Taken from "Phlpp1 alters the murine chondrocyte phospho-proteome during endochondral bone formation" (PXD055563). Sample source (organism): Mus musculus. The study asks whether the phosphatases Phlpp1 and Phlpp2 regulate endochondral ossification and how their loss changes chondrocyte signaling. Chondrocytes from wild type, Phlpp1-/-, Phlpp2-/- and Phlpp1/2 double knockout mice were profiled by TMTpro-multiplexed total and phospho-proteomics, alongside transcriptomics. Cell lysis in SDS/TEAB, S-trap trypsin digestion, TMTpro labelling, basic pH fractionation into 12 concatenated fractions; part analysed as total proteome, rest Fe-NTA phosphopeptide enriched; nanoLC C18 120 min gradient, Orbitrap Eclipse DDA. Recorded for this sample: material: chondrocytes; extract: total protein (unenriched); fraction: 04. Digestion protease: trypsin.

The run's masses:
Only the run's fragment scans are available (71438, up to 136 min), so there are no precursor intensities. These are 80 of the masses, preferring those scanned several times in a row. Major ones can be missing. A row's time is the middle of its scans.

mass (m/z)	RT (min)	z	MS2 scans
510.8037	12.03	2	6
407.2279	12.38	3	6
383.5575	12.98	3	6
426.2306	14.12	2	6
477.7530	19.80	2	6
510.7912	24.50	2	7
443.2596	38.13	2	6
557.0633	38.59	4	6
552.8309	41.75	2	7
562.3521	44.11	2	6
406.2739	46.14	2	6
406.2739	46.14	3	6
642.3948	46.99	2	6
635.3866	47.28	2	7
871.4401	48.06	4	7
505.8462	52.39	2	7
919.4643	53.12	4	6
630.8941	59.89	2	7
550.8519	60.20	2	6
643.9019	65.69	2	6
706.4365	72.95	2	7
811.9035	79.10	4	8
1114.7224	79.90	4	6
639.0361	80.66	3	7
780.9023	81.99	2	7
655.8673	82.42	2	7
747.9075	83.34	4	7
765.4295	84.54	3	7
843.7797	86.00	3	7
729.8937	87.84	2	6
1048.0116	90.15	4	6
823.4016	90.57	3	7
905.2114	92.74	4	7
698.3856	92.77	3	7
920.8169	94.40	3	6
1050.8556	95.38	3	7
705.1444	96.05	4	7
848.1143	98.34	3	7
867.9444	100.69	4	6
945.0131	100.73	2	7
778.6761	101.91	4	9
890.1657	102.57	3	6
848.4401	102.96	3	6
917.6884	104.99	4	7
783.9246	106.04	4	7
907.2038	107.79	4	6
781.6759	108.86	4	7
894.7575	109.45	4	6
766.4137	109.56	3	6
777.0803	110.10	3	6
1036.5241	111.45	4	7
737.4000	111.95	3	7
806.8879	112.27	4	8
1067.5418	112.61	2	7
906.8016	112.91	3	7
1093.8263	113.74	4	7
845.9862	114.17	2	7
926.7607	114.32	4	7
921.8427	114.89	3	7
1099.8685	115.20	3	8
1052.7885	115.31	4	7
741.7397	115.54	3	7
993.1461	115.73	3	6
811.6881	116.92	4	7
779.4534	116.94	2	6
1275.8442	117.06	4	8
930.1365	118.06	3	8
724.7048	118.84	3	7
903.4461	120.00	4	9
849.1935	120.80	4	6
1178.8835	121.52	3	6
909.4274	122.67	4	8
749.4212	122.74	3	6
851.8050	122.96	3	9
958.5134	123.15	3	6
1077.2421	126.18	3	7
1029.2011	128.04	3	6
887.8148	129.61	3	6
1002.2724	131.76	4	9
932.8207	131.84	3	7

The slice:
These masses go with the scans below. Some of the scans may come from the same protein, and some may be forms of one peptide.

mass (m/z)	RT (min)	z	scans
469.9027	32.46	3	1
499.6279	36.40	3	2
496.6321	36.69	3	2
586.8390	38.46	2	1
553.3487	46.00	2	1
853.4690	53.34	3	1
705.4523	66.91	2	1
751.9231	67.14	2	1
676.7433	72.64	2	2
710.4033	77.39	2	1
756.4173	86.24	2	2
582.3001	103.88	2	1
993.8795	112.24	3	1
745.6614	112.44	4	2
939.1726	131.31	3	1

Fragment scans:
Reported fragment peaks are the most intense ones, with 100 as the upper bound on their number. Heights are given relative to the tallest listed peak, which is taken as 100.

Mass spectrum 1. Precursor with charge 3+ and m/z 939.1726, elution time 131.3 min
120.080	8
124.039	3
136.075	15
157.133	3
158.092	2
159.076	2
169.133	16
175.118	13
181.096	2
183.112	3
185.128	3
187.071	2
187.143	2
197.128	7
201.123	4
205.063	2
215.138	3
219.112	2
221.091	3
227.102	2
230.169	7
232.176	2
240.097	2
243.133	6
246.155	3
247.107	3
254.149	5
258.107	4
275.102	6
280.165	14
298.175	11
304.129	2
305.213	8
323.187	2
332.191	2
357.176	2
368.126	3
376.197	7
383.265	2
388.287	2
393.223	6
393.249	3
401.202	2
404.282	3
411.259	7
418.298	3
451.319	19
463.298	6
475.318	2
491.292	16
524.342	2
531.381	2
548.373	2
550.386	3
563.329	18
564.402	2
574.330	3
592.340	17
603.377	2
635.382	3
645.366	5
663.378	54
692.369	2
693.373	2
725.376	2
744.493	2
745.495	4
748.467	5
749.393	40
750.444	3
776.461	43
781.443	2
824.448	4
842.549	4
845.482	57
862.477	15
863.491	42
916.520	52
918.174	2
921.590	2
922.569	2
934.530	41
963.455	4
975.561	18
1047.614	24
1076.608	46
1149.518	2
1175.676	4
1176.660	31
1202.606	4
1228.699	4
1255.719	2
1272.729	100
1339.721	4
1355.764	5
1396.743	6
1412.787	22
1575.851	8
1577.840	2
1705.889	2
Proposed peptide: [TMTpro]-WTAISALEYGM[Oxidation]PVTLIGEAVFAR (prob. 0.99)
Ion assignments: {"175.118": "y1 +R", "246.155": "y2 +A", "393.223": "y3 +F", "563.329": "y5 +AV", "692.369": "y6 +E", "749.393": "y7 +G", "862.477": "y8 +I", "975.561": "y9 +L", "1076.608": "y10 +T", "1175.676": "y11 +V", "1272.729": "y12 +P", "491.292": "b1 +[TMTpro]-W", "592.340": "b2 +T", "663.378": "b3 +A", "776.461": "b4 +I", "863.491": "b5 +S", "934.530": "b6 +A", "1047.614": "b7 +L", "1176.660": "b8 +E", "1339.721": "b9 +Y", "1396.743": "b10 +G", "158.092": "y1-NH3", "376.197": "y3-NH3", "1355.764": "y13-CH4SO", "1412.787": "y14-CH4SO", "1575.851": "y15-CH4SO", "574.330": "b2-H2O", "645.366": "b3-H2O", "845.482": "b5-H2O", "916.520": "b6-H2O", "463.298": "a1", "635.382": "a3", "748.467": "a4", "157.133": "internal AI-CO", "159.076": "internal SA", "169.133": "internal PV-CO", "183.112": "internal IS-H2O", "185.128": "internal AI", "187.071": "internal GE", "187.143": "internal TL-CO", "197.128": "internal PV", "201.123": "internal IS", "205.063": "internal GM[Oxidation]", "215.138": "internal TL", "219.112": "internal FA", "221.091": "internal YG", "240.097": "internal GEA-H2O", "243.133": "internal LE", "258.107": "internal GEA", "280.165": "internal PVT-H2O", "298.175": "internal PVT", "357.176": "internal GEAV", "368.126": "internal YGM[Oxidation]", "401.202": "internal SALE", "411.259": "internal PVTL", "524.342": "internal PVTLI", "120.080": "F immonium", "136.075": "Y immonium", "305.213": "whole tag"}

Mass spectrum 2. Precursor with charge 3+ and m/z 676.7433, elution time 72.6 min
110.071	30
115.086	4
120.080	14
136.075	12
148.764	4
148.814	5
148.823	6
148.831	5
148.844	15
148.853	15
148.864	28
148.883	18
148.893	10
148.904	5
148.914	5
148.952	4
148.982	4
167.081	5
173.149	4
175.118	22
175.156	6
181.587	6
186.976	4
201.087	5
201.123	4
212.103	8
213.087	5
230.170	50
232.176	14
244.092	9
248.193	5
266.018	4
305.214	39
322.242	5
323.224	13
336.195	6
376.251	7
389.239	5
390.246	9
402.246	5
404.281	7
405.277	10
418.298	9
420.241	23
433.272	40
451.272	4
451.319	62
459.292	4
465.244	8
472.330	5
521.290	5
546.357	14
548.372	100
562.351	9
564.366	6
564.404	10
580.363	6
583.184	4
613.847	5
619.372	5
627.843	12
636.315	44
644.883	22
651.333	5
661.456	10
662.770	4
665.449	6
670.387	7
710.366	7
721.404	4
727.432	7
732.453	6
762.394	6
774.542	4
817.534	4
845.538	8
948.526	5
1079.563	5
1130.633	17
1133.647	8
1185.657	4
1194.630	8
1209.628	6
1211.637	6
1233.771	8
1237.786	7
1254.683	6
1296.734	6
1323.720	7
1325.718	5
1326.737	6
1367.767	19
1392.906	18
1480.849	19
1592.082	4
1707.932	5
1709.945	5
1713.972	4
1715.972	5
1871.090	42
Proposed peptide: [TMTpro]-DTDGK[TMTpro]ELLPK[TMTpro] (prob. 0.99)
Ion assignments: {"451.319": "y1 +K[TMTpro]", "548.372": "y2 +P", "661.456": "y3 +L", "774.542": "y4 +L", "1392.906": "y7 +GK[TMTpro]E", "420.241": "b1 +[TMTpro]-D", "521.290": "b2 +T", "636.315": "b3 +D", "1254.683": "b6 +GK[TMTpro]E", "627.843": "b6^2", "1367.767": "b7 +L", "1480.849": "b8 +L", "619.372": "internal GK[TMTpro]E", "732.453": "internal GK[TMTpro]EL", "305.214": "whole tag"}

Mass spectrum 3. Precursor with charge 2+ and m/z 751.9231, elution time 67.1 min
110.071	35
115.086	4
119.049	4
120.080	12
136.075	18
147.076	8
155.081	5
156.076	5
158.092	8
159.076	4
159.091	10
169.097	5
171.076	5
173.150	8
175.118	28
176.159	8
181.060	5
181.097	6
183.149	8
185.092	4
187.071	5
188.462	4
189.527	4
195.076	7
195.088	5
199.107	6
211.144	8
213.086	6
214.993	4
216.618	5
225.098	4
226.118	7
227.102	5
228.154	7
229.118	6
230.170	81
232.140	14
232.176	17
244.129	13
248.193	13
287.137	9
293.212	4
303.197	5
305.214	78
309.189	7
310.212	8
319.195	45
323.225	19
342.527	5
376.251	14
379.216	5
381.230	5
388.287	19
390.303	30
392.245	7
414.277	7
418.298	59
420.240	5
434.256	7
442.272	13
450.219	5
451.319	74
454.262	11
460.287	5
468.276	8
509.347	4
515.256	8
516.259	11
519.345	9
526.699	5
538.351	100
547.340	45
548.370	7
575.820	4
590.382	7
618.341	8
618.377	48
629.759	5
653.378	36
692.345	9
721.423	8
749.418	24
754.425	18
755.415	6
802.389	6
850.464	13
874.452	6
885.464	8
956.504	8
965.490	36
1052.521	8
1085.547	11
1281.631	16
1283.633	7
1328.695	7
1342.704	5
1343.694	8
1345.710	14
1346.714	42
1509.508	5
Proposed peptide: [TMTpro]-LEAMTN[Deamidated]SK[TMTpro] (prob. 0.99)
Ion assignments: {"451.319": "y1 +K[TMTpro]", "538.351": "y2 +S", "653.378": "y3 +N[Deamidated]", "754.425": "y4 +T", "885.464": "y5 +M", "956.504": "y6 +A", "1085.547": "y7 +E", "418.298": "b1 +[TMTpro]-L", "547.340": "b2 +E", "618.377": "b3 +A", "749.418": "b4 +M", "850.464": "b5 +T", "965.490": "b6 +N[Deamidated]", "1052.521": "b7 +S", "390.303": "a1", "519.345": "a2", "590.382": "a3", "721.423": "a4", "305.214": "whole tag"}

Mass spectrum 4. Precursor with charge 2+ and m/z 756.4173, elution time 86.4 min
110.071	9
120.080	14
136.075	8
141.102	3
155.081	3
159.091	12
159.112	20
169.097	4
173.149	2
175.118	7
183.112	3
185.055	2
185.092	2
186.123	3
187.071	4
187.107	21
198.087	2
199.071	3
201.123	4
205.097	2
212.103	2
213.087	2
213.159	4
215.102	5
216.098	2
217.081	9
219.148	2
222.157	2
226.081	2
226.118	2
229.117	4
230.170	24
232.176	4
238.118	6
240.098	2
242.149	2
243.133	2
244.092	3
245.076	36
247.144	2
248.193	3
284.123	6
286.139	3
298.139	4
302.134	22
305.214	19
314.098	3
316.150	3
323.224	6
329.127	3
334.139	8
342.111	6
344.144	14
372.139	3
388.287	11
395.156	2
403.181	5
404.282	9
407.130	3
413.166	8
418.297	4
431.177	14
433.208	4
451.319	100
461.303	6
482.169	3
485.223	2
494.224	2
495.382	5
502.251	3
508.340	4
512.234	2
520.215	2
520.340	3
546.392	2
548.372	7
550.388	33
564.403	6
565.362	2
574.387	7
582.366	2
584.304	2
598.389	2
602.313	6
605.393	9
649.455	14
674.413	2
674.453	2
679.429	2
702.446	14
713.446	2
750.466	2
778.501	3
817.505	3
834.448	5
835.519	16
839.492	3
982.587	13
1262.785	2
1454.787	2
Proposed peptide: SVDEVFGEVVK[TMTpro] (prob. 0.99)
Ion assignments: {"451.319": "y1 +K[TMTpro]", "550.388": "y2 +V", "649.455": "y3 +V", "778.501": "y4 +E", "835.519": "y5 +G", "982.587": "y6 +F", "187.107": "b2 +SV", "302.134": "b3 +D", "431.177": "b4 +E", "817.505": "y5-H2O", "169.097": "b2-H2O", "284.123": "b3-H2O", "413.166": "b4-H2O", "512.234": "b5-H2O", "159.112": "a2", "403.181": "a4", "187.071": "internal GE", "201.123": "internal EV-CO", "205.097": "internal FG", "215.102": "internal VD", "217.081": "internal DE-CO", "219.148": "internal VF-CO", "229.117": "internal EV", "245.076": "internal DE", "247.144": "internal VF", "286.139": "internal GEV", "334.139": "internal FGE", "344.144": "internal VDE", "433.208": "internal EVFG", "120.080": "F immonium", "305.214": "whole tag"}

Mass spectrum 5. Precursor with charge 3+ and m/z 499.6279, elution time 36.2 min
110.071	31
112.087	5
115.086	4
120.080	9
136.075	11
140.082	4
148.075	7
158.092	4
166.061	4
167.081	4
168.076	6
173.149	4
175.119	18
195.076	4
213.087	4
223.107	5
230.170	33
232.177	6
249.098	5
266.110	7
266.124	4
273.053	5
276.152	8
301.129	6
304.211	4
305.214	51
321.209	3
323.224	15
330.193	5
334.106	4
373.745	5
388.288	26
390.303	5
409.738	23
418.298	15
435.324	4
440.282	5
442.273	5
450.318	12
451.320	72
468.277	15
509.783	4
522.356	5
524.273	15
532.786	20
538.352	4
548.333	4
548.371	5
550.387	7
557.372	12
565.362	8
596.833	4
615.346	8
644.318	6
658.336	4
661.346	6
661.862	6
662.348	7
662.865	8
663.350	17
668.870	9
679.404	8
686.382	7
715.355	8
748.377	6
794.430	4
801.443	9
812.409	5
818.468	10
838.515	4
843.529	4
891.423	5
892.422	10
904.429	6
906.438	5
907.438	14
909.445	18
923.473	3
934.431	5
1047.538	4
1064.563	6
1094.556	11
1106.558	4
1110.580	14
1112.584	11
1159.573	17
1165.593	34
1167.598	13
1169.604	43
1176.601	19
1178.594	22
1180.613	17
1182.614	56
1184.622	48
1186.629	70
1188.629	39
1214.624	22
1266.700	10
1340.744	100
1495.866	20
Proposed peptide: [TMTpro]-LREDNNK[TMTpro] (prob. 0.90)
Ion assignments: {"451.320": "y1 +K[TMTpro]", "565.362": "y2 +N", "679.404": "y3 +N", "794.430": "y4 +D", "923.473": "y5 +E", "418.298": "b1 +[TMTpro]-L", "818.468": "b4 +RED", "409.738": "b4^2", "548.333": "y2-NH3", "557.372": "b2-NH3", "801.443": "b4-NH3", "390.303": "a1", "112.087": "R-NH3 immonium", "305.214": "whole tag"}

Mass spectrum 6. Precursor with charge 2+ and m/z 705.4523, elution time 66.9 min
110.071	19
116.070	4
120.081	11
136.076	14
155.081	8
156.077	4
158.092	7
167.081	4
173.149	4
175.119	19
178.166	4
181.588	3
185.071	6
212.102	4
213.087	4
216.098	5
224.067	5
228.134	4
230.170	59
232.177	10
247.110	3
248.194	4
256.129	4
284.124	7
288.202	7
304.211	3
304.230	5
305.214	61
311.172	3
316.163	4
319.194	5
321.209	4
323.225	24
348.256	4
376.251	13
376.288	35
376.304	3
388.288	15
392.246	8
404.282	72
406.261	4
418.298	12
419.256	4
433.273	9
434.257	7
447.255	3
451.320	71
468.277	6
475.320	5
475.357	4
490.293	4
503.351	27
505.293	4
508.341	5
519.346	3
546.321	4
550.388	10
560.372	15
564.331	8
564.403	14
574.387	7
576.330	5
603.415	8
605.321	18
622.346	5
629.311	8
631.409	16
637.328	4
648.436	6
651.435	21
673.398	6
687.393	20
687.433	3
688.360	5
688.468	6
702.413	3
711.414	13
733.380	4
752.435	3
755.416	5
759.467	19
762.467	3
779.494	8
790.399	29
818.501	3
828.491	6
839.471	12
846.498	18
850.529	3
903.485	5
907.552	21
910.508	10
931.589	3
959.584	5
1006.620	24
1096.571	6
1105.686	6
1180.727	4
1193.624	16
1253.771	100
Proposed peptide: [TMTpro]-VVGAQSLK[TMTpro] (prob. 0.99)
Ion assignments: {"451.320": "y1 +K[TMTpro]", "564.403": "y2 +L", "651.435": "y3 +S", "779.494": "y4 +Q", "850.529": "y5 +A", "907.552": "y6 +G", "1006.620": "y7 +V", "404.282": "b1 +[TMTpro]-V", "503.351": "b2 +V", "560.372": "b3 +G", "631.409": "b4 +A", "759.467": "b5 +Q", "846.498": "b6 +S", "959.584": "b7 +L", "762.467": "y4-NH3", "828.491": "b6-H2O", "376.288": "a1", "475.357": "a2", "603.415": "a4", "818.501": "a6", "931.589": "a7", "228.134": "internal VGA", "305.214": "whole tag"}

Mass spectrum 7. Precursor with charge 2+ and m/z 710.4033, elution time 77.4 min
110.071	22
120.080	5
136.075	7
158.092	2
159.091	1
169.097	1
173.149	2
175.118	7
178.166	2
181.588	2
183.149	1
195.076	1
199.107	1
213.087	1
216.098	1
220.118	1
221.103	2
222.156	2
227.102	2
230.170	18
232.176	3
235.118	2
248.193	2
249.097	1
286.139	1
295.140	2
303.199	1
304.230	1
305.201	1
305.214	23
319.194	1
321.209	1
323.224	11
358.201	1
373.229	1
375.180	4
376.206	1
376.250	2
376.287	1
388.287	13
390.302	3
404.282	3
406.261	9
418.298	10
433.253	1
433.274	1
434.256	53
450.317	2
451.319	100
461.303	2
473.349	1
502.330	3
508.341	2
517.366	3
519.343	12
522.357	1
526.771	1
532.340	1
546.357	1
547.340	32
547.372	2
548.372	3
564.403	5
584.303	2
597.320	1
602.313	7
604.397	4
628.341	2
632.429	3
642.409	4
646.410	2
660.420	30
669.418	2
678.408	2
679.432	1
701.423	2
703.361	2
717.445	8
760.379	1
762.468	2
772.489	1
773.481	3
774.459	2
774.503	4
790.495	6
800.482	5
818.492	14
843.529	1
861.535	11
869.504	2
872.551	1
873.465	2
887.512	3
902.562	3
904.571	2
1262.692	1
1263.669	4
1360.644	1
Proposed peptide: [TMTpro]-EILGTC[Trioxidation]K[TMTpro] (prob. 0.90)
Ion assignments: {"451.319": "y1 +K[TMTpro]", "602.313": "y2 +C[Trioxidation]", "703.361": "y3 +T", "760.379": "y4 +G", "873.465": "y5 +L", "434.256": "b1 +[TMTpro]-E", "547.340": "b2 +I", "660.420": "b3 +L", "717.445": "b4 +G", "818.492": "b5 +T", "584.303": "y2-H2O", "642.409": "b3-H2O", "800.482": "b5-H2O", "406.261": "a1", "519.343": "a2", "632.429": "a3", "790.495": "a5", "305.214": "whole tag"}

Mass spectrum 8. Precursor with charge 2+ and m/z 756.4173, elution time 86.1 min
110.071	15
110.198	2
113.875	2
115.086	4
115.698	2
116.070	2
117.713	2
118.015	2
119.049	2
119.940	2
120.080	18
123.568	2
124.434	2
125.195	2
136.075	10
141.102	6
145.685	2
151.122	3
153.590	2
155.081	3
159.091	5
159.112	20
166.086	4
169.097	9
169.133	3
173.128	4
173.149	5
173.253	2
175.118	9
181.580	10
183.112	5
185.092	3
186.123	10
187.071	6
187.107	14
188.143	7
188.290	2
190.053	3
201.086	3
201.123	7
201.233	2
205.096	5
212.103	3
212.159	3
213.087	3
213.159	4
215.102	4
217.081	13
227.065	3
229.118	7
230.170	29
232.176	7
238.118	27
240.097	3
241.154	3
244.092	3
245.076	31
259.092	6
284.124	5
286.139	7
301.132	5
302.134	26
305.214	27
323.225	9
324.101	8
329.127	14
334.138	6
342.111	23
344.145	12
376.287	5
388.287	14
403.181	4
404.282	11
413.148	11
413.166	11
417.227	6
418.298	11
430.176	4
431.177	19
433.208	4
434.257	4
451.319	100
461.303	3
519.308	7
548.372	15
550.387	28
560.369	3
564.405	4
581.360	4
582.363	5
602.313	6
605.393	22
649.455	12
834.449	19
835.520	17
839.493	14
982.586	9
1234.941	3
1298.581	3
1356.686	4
The same precursor as scan 4 and at about the same time. The peaks in common include scan 4's b2, b3, b4, y1, y2, y3, y5 and y6.
Proposed peptide: SVDEVFGEVVK[TMTpro] (prob. 0.99)
Ion assignments: {"451.319": "y1 +K[TMTpro]", "550.387": "y2 +V", "649.455": "y3 +V", "835.520": "y5 +GE", "982.586": "y6 +F", "187.107": "b2 +SV", "302.134": "b3 +D", "431.177": "b4 +E", "169.097": "b2-H2O", "284.124": "b3-H2O", "413.166": "b4-H2O", "159.112": "a2", "403.181": "a4", "286.139": "internal GEV", "334.138": "internal FGE", "344.145": "internal VDE", "433.208": "internal EVFG", "120.080": "F immonium", "305.214": "whole tag"}

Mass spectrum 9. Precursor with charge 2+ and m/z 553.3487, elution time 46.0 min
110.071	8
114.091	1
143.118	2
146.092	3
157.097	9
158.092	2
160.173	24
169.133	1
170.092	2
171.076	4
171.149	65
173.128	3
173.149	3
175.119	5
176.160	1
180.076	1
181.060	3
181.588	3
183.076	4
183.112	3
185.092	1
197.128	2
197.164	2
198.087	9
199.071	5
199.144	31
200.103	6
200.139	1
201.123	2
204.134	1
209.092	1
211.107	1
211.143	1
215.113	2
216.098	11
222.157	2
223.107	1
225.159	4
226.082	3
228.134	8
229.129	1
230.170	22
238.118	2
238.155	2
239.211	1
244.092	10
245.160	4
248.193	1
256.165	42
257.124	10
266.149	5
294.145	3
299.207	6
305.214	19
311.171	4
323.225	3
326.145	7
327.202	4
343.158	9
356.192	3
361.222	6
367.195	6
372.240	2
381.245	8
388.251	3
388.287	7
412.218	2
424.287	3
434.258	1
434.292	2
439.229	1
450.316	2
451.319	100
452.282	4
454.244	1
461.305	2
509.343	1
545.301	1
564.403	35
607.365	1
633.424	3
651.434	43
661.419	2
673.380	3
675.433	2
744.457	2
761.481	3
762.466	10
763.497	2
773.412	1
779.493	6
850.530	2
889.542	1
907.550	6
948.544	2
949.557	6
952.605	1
Compared with scan 6, the neutral mass is about 304.21 Da lighter. Recurring here: scan 6's y1, y2, y3, y4, y5 and y6. Moved by the same mass: that scan's b2 to 199.144, b3 to 256.165, b4 to 327.202.
Proposed peptide: VVGAQSLK[TMTpro] (prob. 0.99)
Ion assignments: {"451.319": "y1 +K[TMTpro]", "564.403": "y2 +L", "651.434": "y3 +S", "779.493": "y4 +Q", "850.530": "y5 +A", "907.550": "y6 +G", "199.144": "b2 +VV", "256.165": "b3 +G", "327.202": "b4 +A", "434.292": "y1-NH3", "633.424": "y3-H2O", "761.481": "y4-H2O", "762.466": "y4-NH3", "381.245": "y4-H2O^2", "889.542": "y6-H2O", "238.155": "b3-H2O", "171.149": "a2", "299.207": "a4", "157.097": "internal VG", "173.128": "internal SL-CO", "183.112": "internal SL-H2O", "198.087": "internal QS-H2O", "200.103": "internal AQ", "201.123": "internal SL", "216.098": "internal QS", "228.134": "internal VGA", "257.124": "internal GAQ", "356.192": "internal VGAQ", "305.214": "whole tag"}

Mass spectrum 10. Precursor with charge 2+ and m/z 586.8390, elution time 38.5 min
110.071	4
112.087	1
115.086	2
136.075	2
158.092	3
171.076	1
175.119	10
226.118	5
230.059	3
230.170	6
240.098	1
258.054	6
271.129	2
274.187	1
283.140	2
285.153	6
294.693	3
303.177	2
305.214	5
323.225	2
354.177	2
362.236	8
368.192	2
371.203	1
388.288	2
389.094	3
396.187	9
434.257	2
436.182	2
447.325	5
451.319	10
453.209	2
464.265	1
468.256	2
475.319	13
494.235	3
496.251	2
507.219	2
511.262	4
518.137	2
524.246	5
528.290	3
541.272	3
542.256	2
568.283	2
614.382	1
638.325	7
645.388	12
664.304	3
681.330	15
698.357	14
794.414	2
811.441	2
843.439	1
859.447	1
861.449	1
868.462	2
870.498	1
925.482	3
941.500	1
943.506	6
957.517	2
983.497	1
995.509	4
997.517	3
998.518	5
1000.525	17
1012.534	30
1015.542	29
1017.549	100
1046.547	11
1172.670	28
Proposed peptide: [TMTpro]-GLEVHSAR (prob. 0.35)
Ion assignments: {"175.119": "y1 +R", "698.357": "y6", "811.441": "y7 +L", "362.236": "b1 +[TMTpro]-G", "475.319": "b2 +L", "464.265": "b6^2", "158.092": "y1-NH3", "681.330": "y6-NH3", "794.414": "y7-NH3", "447.325": "a2", "1172.670": "prec", "110.071": "H immonium", "112.087": "R-NH3 immonium", "305.214": "whole tag"}

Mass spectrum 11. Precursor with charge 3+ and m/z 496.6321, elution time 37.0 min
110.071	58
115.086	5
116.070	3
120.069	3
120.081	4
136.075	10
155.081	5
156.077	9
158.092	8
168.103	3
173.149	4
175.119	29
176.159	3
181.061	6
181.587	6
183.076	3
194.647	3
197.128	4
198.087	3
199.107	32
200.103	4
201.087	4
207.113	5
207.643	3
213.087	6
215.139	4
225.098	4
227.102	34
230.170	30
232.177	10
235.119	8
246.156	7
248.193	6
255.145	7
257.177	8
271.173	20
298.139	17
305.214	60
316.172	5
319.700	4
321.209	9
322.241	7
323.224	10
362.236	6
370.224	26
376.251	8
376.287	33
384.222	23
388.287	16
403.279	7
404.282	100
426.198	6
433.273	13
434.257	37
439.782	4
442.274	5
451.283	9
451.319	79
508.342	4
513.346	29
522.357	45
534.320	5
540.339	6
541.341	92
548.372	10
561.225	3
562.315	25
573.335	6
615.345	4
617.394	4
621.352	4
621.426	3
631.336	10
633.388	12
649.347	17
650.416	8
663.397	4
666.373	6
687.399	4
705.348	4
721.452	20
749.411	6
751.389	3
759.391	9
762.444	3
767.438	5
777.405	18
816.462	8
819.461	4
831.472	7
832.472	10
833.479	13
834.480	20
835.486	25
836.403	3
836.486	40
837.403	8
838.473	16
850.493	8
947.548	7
Proposed peptide: [TMTpro]-VHPEAQAK[TMTpro] (prob. 0.99)
Ion assignments: {"451.319": "y1 +K[TMTpro]", "522.357": "y2 +A", "650.416": "y3 +Q", "721.452": "y4 +A", "850.493": "y5 +E", "947.548": "y6 +P", "404.282": "b1 +[TMTpro]-V", "541.341": "b2 +H", "271.173": "b2^2", "319.700": "b3^2 +P", "767.438": "b4 +E", "384.222": "b4^2", "838.473": "b5 +A", "633.388": "y3-NH3", "376.287": "a1", "513.346": "a2", "183.076": "internal EA-H2O", "199.107": "internal PE-CO", "200.103": "internal AQ", "201.087": "internal EA", "227.102": "internal PE", "235.119": "internal HP", "298.139": "internal PEA", "426.198": "internal PEAQ", "110.071": "H immonium", "305.214": "whole tag"}

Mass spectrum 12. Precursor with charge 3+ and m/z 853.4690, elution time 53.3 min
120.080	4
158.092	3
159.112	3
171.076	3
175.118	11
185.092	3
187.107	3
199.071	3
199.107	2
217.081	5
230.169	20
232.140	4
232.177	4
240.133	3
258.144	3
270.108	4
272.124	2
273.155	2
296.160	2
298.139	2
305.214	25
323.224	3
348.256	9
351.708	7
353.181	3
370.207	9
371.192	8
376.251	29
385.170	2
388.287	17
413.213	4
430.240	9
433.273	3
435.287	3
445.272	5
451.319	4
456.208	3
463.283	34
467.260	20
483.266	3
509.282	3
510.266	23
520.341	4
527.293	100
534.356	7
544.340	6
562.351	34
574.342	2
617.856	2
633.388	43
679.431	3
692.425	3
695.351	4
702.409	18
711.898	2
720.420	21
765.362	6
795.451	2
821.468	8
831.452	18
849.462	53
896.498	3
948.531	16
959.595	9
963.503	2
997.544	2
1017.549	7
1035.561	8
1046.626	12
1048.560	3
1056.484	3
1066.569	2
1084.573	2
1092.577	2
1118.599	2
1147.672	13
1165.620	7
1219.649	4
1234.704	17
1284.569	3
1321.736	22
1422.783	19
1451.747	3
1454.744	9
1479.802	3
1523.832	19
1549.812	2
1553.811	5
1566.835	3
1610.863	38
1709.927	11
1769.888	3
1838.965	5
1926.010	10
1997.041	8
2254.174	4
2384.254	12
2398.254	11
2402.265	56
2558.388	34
Proposed peptide: [TMTpro]-ASVASEVSTTSSTSK[TMTpro]PPTGR (prob. 0.99)
Ion assignments: {"175.118": "y1 +R", "232.140": "y2 +G", "430.240": "y4 +PT", "527.293": "y5 +P", "959.595": "y6 +K[TMTpro]", "1046.626": "y7 +S", "1147.672": "y8 +T", "574.342": "y8^2", "1234.704": "y9 +S", "617.856": "y9^2", "1321.736": "y10 +S", "1422.783": "y11 +T", "711.898": "y11^2", "1523.832": "y12 +T", "1610.863": "y13 +S", "1709.927": "y14 +V", "1838.965": "y15 +E", "1926.010": "y16 +S", "963.503": "y16^2", "1997.041": "y17 +A", "1048.560": "y18^2 +V", "376.251": "b1 +[TMTpro]-A", "463.283": "b2 +S", "562.351": "b3 +V", "633.388": "b4 +A", "720.420": "b5 +S", "849.462": "b6 +E", "948.531": "b7 +V", "1035.561": "b8 +S", "158.092": "y1-NH3", "413.213": "y4-NH3", "509.282": "y5-H2O", "510.266": "y5-NH3", "445.272": "b2-H2O", "544.340": "b3-H2O", "702.409": "b5-H2O", "831.452": "b6-H2O", "1017.549": "b8-H2O", "1118.599": "b9-H2O", "1219.649": "b10-H2O", "348.256": "a1", "435.287": "a2", "534.356": "a3", "692.425": "a5", "821.468": "a6", "2558.388": "prec", "159.112": "internal SV-CO", "187.107": "internal SV", "199.071": "internal SE-H2O", "199.107": "internal PT", "217.081": "internal SE", "240.133": "internal SVA-H2O", "258.144": "internal SVA", "296.160": "internal PPT", "353.181": "internal PPTG", "520.341": "internal SK[TMTpro]", "305.214": "whole tag"}

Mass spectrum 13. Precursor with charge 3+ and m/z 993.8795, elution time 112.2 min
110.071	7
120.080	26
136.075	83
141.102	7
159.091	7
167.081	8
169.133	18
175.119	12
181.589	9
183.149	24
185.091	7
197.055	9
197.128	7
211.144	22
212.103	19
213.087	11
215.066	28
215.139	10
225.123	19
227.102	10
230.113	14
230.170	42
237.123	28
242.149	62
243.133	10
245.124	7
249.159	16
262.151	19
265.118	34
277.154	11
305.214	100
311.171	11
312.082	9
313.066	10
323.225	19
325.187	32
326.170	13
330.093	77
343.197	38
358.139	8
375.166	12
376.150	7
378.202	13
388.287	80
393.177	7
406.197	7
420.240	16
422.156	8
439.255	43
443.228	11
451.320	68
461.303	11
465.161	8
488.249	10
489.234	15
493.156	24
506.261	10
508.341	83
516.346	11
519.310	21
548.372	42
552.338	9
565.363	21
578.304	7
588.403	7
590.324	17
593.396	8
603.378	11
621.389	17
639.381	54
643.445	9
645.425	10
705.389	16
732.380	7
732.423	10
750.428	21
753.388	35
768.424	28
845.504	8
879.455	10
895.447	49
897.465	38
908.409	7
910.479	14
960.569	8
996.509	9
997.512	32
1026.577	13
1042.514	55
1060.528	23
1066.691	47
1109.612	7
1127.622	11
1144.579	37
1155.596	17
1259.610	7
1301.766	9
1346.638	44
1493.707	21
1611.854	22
Proposed peptide: IQTYLESTK[TMTpro]PIIDLYEEMGK[TMTpro] (prob. 0.99)
Ion assignments: {"451.320": "y1 +K[TMTpro]", "508.341": "y2 +G", "639.381": "y3 +M", "768.424": "y4 +E", "897.465": "y5 +E", "1060.528": "y6 +Y", "1611.854": "y11", "242.149": "b2 +IQ", "343.197": "b3 +T", "506.261": "b4 +Y", "879.455": "y5-H2O", "1042.514": "y6-H2O", "1155.596": "y7-H2O", "578.304": "y7-H2O^2", "225.123": "b2-NH3", "325.187": "b3-H2O", "326.170": "b3-NH3", "488.249": "b4-H2O", "489.234": "b4-NH3", "375.166": "internal QTY-H2O", "378.202": "internal TYL", "393.177": "internal QTY", "406.197": "internal YLE", "422.156": "internal YEE", "439.255": "internal PIID", "552.338": "internal PIIDL", "603.378": "internal STK[TMTpro]-H2O", "621.389": "internal STK[TMTpro]", "643.445": "internal K[TMTpro]PI", "750.428": "internal ESTK[TMTpro]", "136.075": "Y immonium", "305.214": "whole tag"}

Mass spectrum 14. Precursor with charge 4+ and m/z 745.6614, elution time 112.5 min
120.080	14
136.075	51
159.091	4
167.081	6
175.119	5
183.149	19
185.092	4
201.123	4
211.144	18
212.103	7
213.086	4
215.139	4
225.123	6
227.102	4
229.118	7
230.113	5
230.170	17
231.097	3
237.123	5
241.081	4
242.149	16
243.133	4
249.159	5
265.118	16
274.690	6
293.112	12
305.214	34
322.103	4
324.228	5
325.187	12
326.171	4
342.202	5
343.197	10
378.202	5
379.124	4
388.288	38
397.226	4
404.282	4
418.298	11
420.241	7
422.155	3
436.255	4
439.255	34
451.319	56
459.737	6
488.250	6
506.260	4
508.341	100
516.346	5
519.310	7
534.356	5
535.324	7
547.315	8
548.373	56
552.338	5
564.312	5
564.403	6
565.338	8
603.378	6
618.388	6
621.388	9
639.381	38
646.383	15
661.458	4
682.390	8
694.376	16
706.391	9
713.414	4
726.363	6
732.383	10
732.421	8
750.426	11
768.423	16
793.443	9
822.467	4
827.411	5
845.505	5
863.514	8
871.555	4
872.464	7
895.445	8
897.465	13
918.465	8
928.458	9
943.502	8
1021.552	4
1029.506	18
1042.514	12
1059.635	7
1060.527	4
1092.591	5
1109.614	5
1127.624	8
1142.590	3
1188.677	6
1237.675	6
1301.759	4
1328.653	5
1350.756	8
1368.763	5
Same neutral mass as scan 13, in a different charge state and at about the same time. The peaks in common include scan 13's b3, b4, y1, y2, y3, y4, y5 and y6.
Proposed peptide: IQTYLESTK[TMTpro]PIIDLYEEMGK[TMTpro] (prob. 0.99)
Ion assignments: {"451.319": "y1 +K[TMTpro]", "508.341": "y2 +G", "639.381": "y3 +M", "768.423": "y4 +E", "897.465": "y5 +E", "1060.527": "y6 +Y", "242.149": "b2 +IQ", "343.197": "b3 +T", "506.260": "b4 +Y", "1368.763": "b9", "1042.514": "y6-H2O", "225.123": "b2-NH3", "325.187": "b3-H2O", "326.171": "b3-NH3", "488.250": "b4-H2O", "1350.756": "b9-H2O", "324.228": "internal PII", "342.202": "internal IID", "378.202": "internal TYL", "422.155": "internal YEE", "439.255": "internal PIID", "552.338": "internal PIIDL", "603.378": "internal STK[TMTpro]-H2O", "621.388": "internal STK[TMTpro]", "750.426": "internal ESTK[TMTpro]", "136.075": "Y immonium", "305.214": "whole tag"}

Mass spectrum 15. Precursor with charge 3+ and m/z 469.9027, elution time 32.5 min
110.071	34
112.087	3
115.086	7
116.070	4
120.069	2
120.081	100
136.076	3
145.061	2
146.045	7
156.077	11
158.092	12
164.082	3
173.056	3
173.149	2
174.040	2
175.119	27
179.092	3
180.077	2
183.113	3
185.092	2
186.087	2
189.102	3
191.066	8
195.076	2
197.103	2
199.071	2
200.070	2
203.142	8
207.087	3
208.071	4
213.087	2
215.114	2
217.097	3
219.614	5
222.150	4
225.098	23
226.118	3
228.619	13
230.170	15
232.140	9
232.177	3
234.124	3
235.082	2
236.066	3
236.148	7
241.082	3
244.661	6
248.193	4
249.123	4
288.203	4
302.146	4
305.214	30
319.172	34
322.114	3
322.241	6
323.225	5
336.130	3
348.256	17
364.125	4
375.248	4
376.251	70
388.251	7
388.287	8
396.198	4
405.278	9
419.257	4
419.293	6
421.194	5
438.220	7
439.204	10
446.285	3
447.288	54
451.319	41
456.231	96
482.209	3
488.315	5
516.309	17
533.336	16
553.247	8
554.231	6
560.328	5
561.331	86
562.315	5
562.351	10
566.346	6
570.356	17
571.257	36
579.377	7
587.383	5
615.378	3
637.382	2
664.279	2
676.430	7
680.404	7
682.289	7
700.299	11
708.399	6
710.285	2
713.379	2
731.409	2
Proposed peptide: [TMTpro]-AANFEN[Deamidated]HSGR (prob. 0.99)
Ion assignments: {"175.119": "y1 +R", "232.140": "y2 +G", "319.172": "y3 +S", "456.231": "y4 +H", "228.619": "y4^2", "571.257": "y5 +N[Deamidated]", "700.299": "y6 +E", "376.251": "b1 +[TMTpro]-A", "447.288": "b2 +A", "561.331": "b3 +N", "708.399": "b4 +F", "158.092": "y1-NH3", "215.114": "y2-NH3", "302.146": "y3-NH3", "438.220": "y4-H2O", "439.204": "y4-NH3", "219.614": "y4-H2O^2", "553.247": "y5-H2O", "554.231": "y5-NH3", "682.289": "y6-H2O", "348.256": "a1", "419.293": "a2", "533.336": "a3", "680.404": "a4", "145.061": "internal SG", "186.087": "internal AN", "197.103": "internal HS-CO", "207.087": "internal HS-H2O", "225.098": "internal HS", "110.071": "H immonium", "112.087": "R-NH3 immonium", "120.081": "F immonium", "305.214": "whole tag"}

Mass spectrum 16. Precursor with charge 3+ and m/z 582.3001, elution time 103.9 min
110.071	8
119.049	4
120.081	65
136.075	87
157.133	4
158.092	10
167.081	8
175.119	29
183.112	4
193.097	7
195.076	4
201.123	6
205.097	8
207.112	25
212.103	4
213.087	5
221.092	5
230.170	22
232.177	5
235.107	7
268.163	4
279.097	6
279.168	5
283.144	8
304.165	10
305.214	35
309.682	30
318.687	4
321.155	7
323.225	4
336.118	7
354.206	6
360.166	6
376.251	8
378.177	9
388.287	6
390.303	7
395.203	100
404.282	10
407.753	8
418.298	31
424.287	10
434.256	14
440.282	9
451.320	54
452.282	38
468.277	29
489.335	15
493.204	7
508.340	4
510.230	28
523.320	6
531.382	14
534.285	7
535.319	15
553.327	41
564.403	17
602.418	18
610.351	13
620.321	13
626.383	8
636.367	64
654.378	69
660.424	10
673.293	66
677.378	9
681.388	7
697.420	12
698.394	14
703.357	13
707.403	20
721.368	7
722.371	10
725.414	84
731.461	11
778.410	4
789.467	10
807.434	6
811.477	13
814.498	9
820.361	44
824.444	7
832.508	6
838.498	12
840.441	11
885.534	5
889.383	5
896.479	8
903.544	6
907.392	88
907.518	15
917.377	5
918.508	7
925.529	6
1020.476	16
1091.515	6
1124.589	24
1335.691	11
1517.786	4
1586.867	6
Proposed peptide: [TMTpro]-FTTALSFYDGYR (prob. 0.99)
Ion assignments: {"175.119": "y1 +R", "395.203": "y3 +GY", "510.230": "y4 +D", "673.293": "y5 +Y", "820.361": "y6 +F", "907.392": "y7 +S", "1020.476": "y8 +L", "1091.515": "y9 +A", "452.282": "b1 +[TMTpro]-F", "553.327": "b2 +T", "654.378": "b3 +T", "725.414": "b4 +A", "838.498": "b5 +L", "925.529": "b6 +S", "158.092": "y1-NH3", "321.155": "y2-NH3", "378.177": "y3-NH3", "493.204": "y4-NH3", "889.383": "y7-H2O", "535.319": "b2-H2O", "636.367": "b3-H2O", "707.403": "b4-H2O", "907.518": "b6-H2O", "424.287": "a1", "626.383": "a3", "697.420": "a4", "183.112": "internal LS-H2O", "193.097": "internal GY-CO", "201.123": "internal LS", "207.112": "internal SF-CO", "221.092": "internal GY", "235.107": "internal SF", "279.097": "internal YD", "336.118": "internal YDG", "120.081": "F immonium", "136.075": "Y immonium", "305.214": "whole tag"}

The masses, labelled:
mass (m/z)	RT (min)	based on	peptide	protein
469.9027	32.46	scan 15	[TMTpro]-AANFEN[Deamidated]HSGR	Vcl
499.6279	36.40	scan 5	[TMTpro]-LREDNNK[TMTpro]	Cep170
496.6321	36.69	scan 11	[TMTpro]-VHPEAQAK[TMTpro]	Psme1
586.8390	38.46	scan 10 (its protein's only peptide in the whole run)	[TMTpro]-GLEVHSAR (only a guess)	Cfap74, if the peptide is right (rests on one peptide)
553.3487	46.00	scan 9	VVGAQSLK[TMTpro]	Pgd
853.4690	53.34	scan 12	[TMTpro]-ASVASEVSTTSSTSK[TMTpro]PPTGR	Cep170
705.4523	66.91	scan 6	[TMTpro]-VVGAQSLK[TMTpro]	Pgd
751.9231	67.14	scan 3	[TMTpro]-LEAMTN[Deamidated]SK[TMTpro]	Vcl
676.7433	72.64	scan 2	[TMTpro]-DTDGK[TMTpro]ELLPK[TMTpro]	Pgd
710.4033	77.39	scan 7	[TMTpro]-EILGTC[Trioxidation]K[TMTpro]	Vcl
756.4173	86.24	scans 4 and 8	SVDEVFGEVVK[TMTpro]	Cmpk1
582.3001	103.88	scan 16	[TMTpro]-FTTALSFYDGYR	Pgd
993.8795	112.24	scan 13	IQTYLESTK[TMTpro]PIIDLYEEMGK[TMTpro]	Cmpk1
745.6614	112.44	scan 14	IQTYLESTK[TMTpro]PIIDLYEEMGK[TMTpro]	Cmpk1
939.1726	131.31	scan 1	[TMTpro]-WTAISALEYGM[Oxidation]PVTLIGEAVFAR	Pgd

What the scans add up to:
- Scans 1, 2, 6, 9 and 16: 4 peptides of 6-phosphogluconate dehydrogenase, decarboxylating (Pgd, Q9DCD0). These scans cover residues 52-59, 244-253, 266-288 and 423-434 of its 483 residues.
- Scans 3, 7 and 15: 3 peptides of Vinculin (Vcl, Q64727). These scans cover residues 320-326, 374-381 and 630-639 of its 1066 residues.
- Scans 4, 8, 13 and 14: 2 peptides of UMP-CMP kinase (Cmpk1, Q9DBP5). These scans cover residues 152-171 and 180-190 of its 196 residues.
- Scans 5 and 12: 2 peptides of Centrosomal protein of 170 kDa (Cep170, Q6A065). These scans cover residues 899-905 and 1112-1131 of its 1588 residues.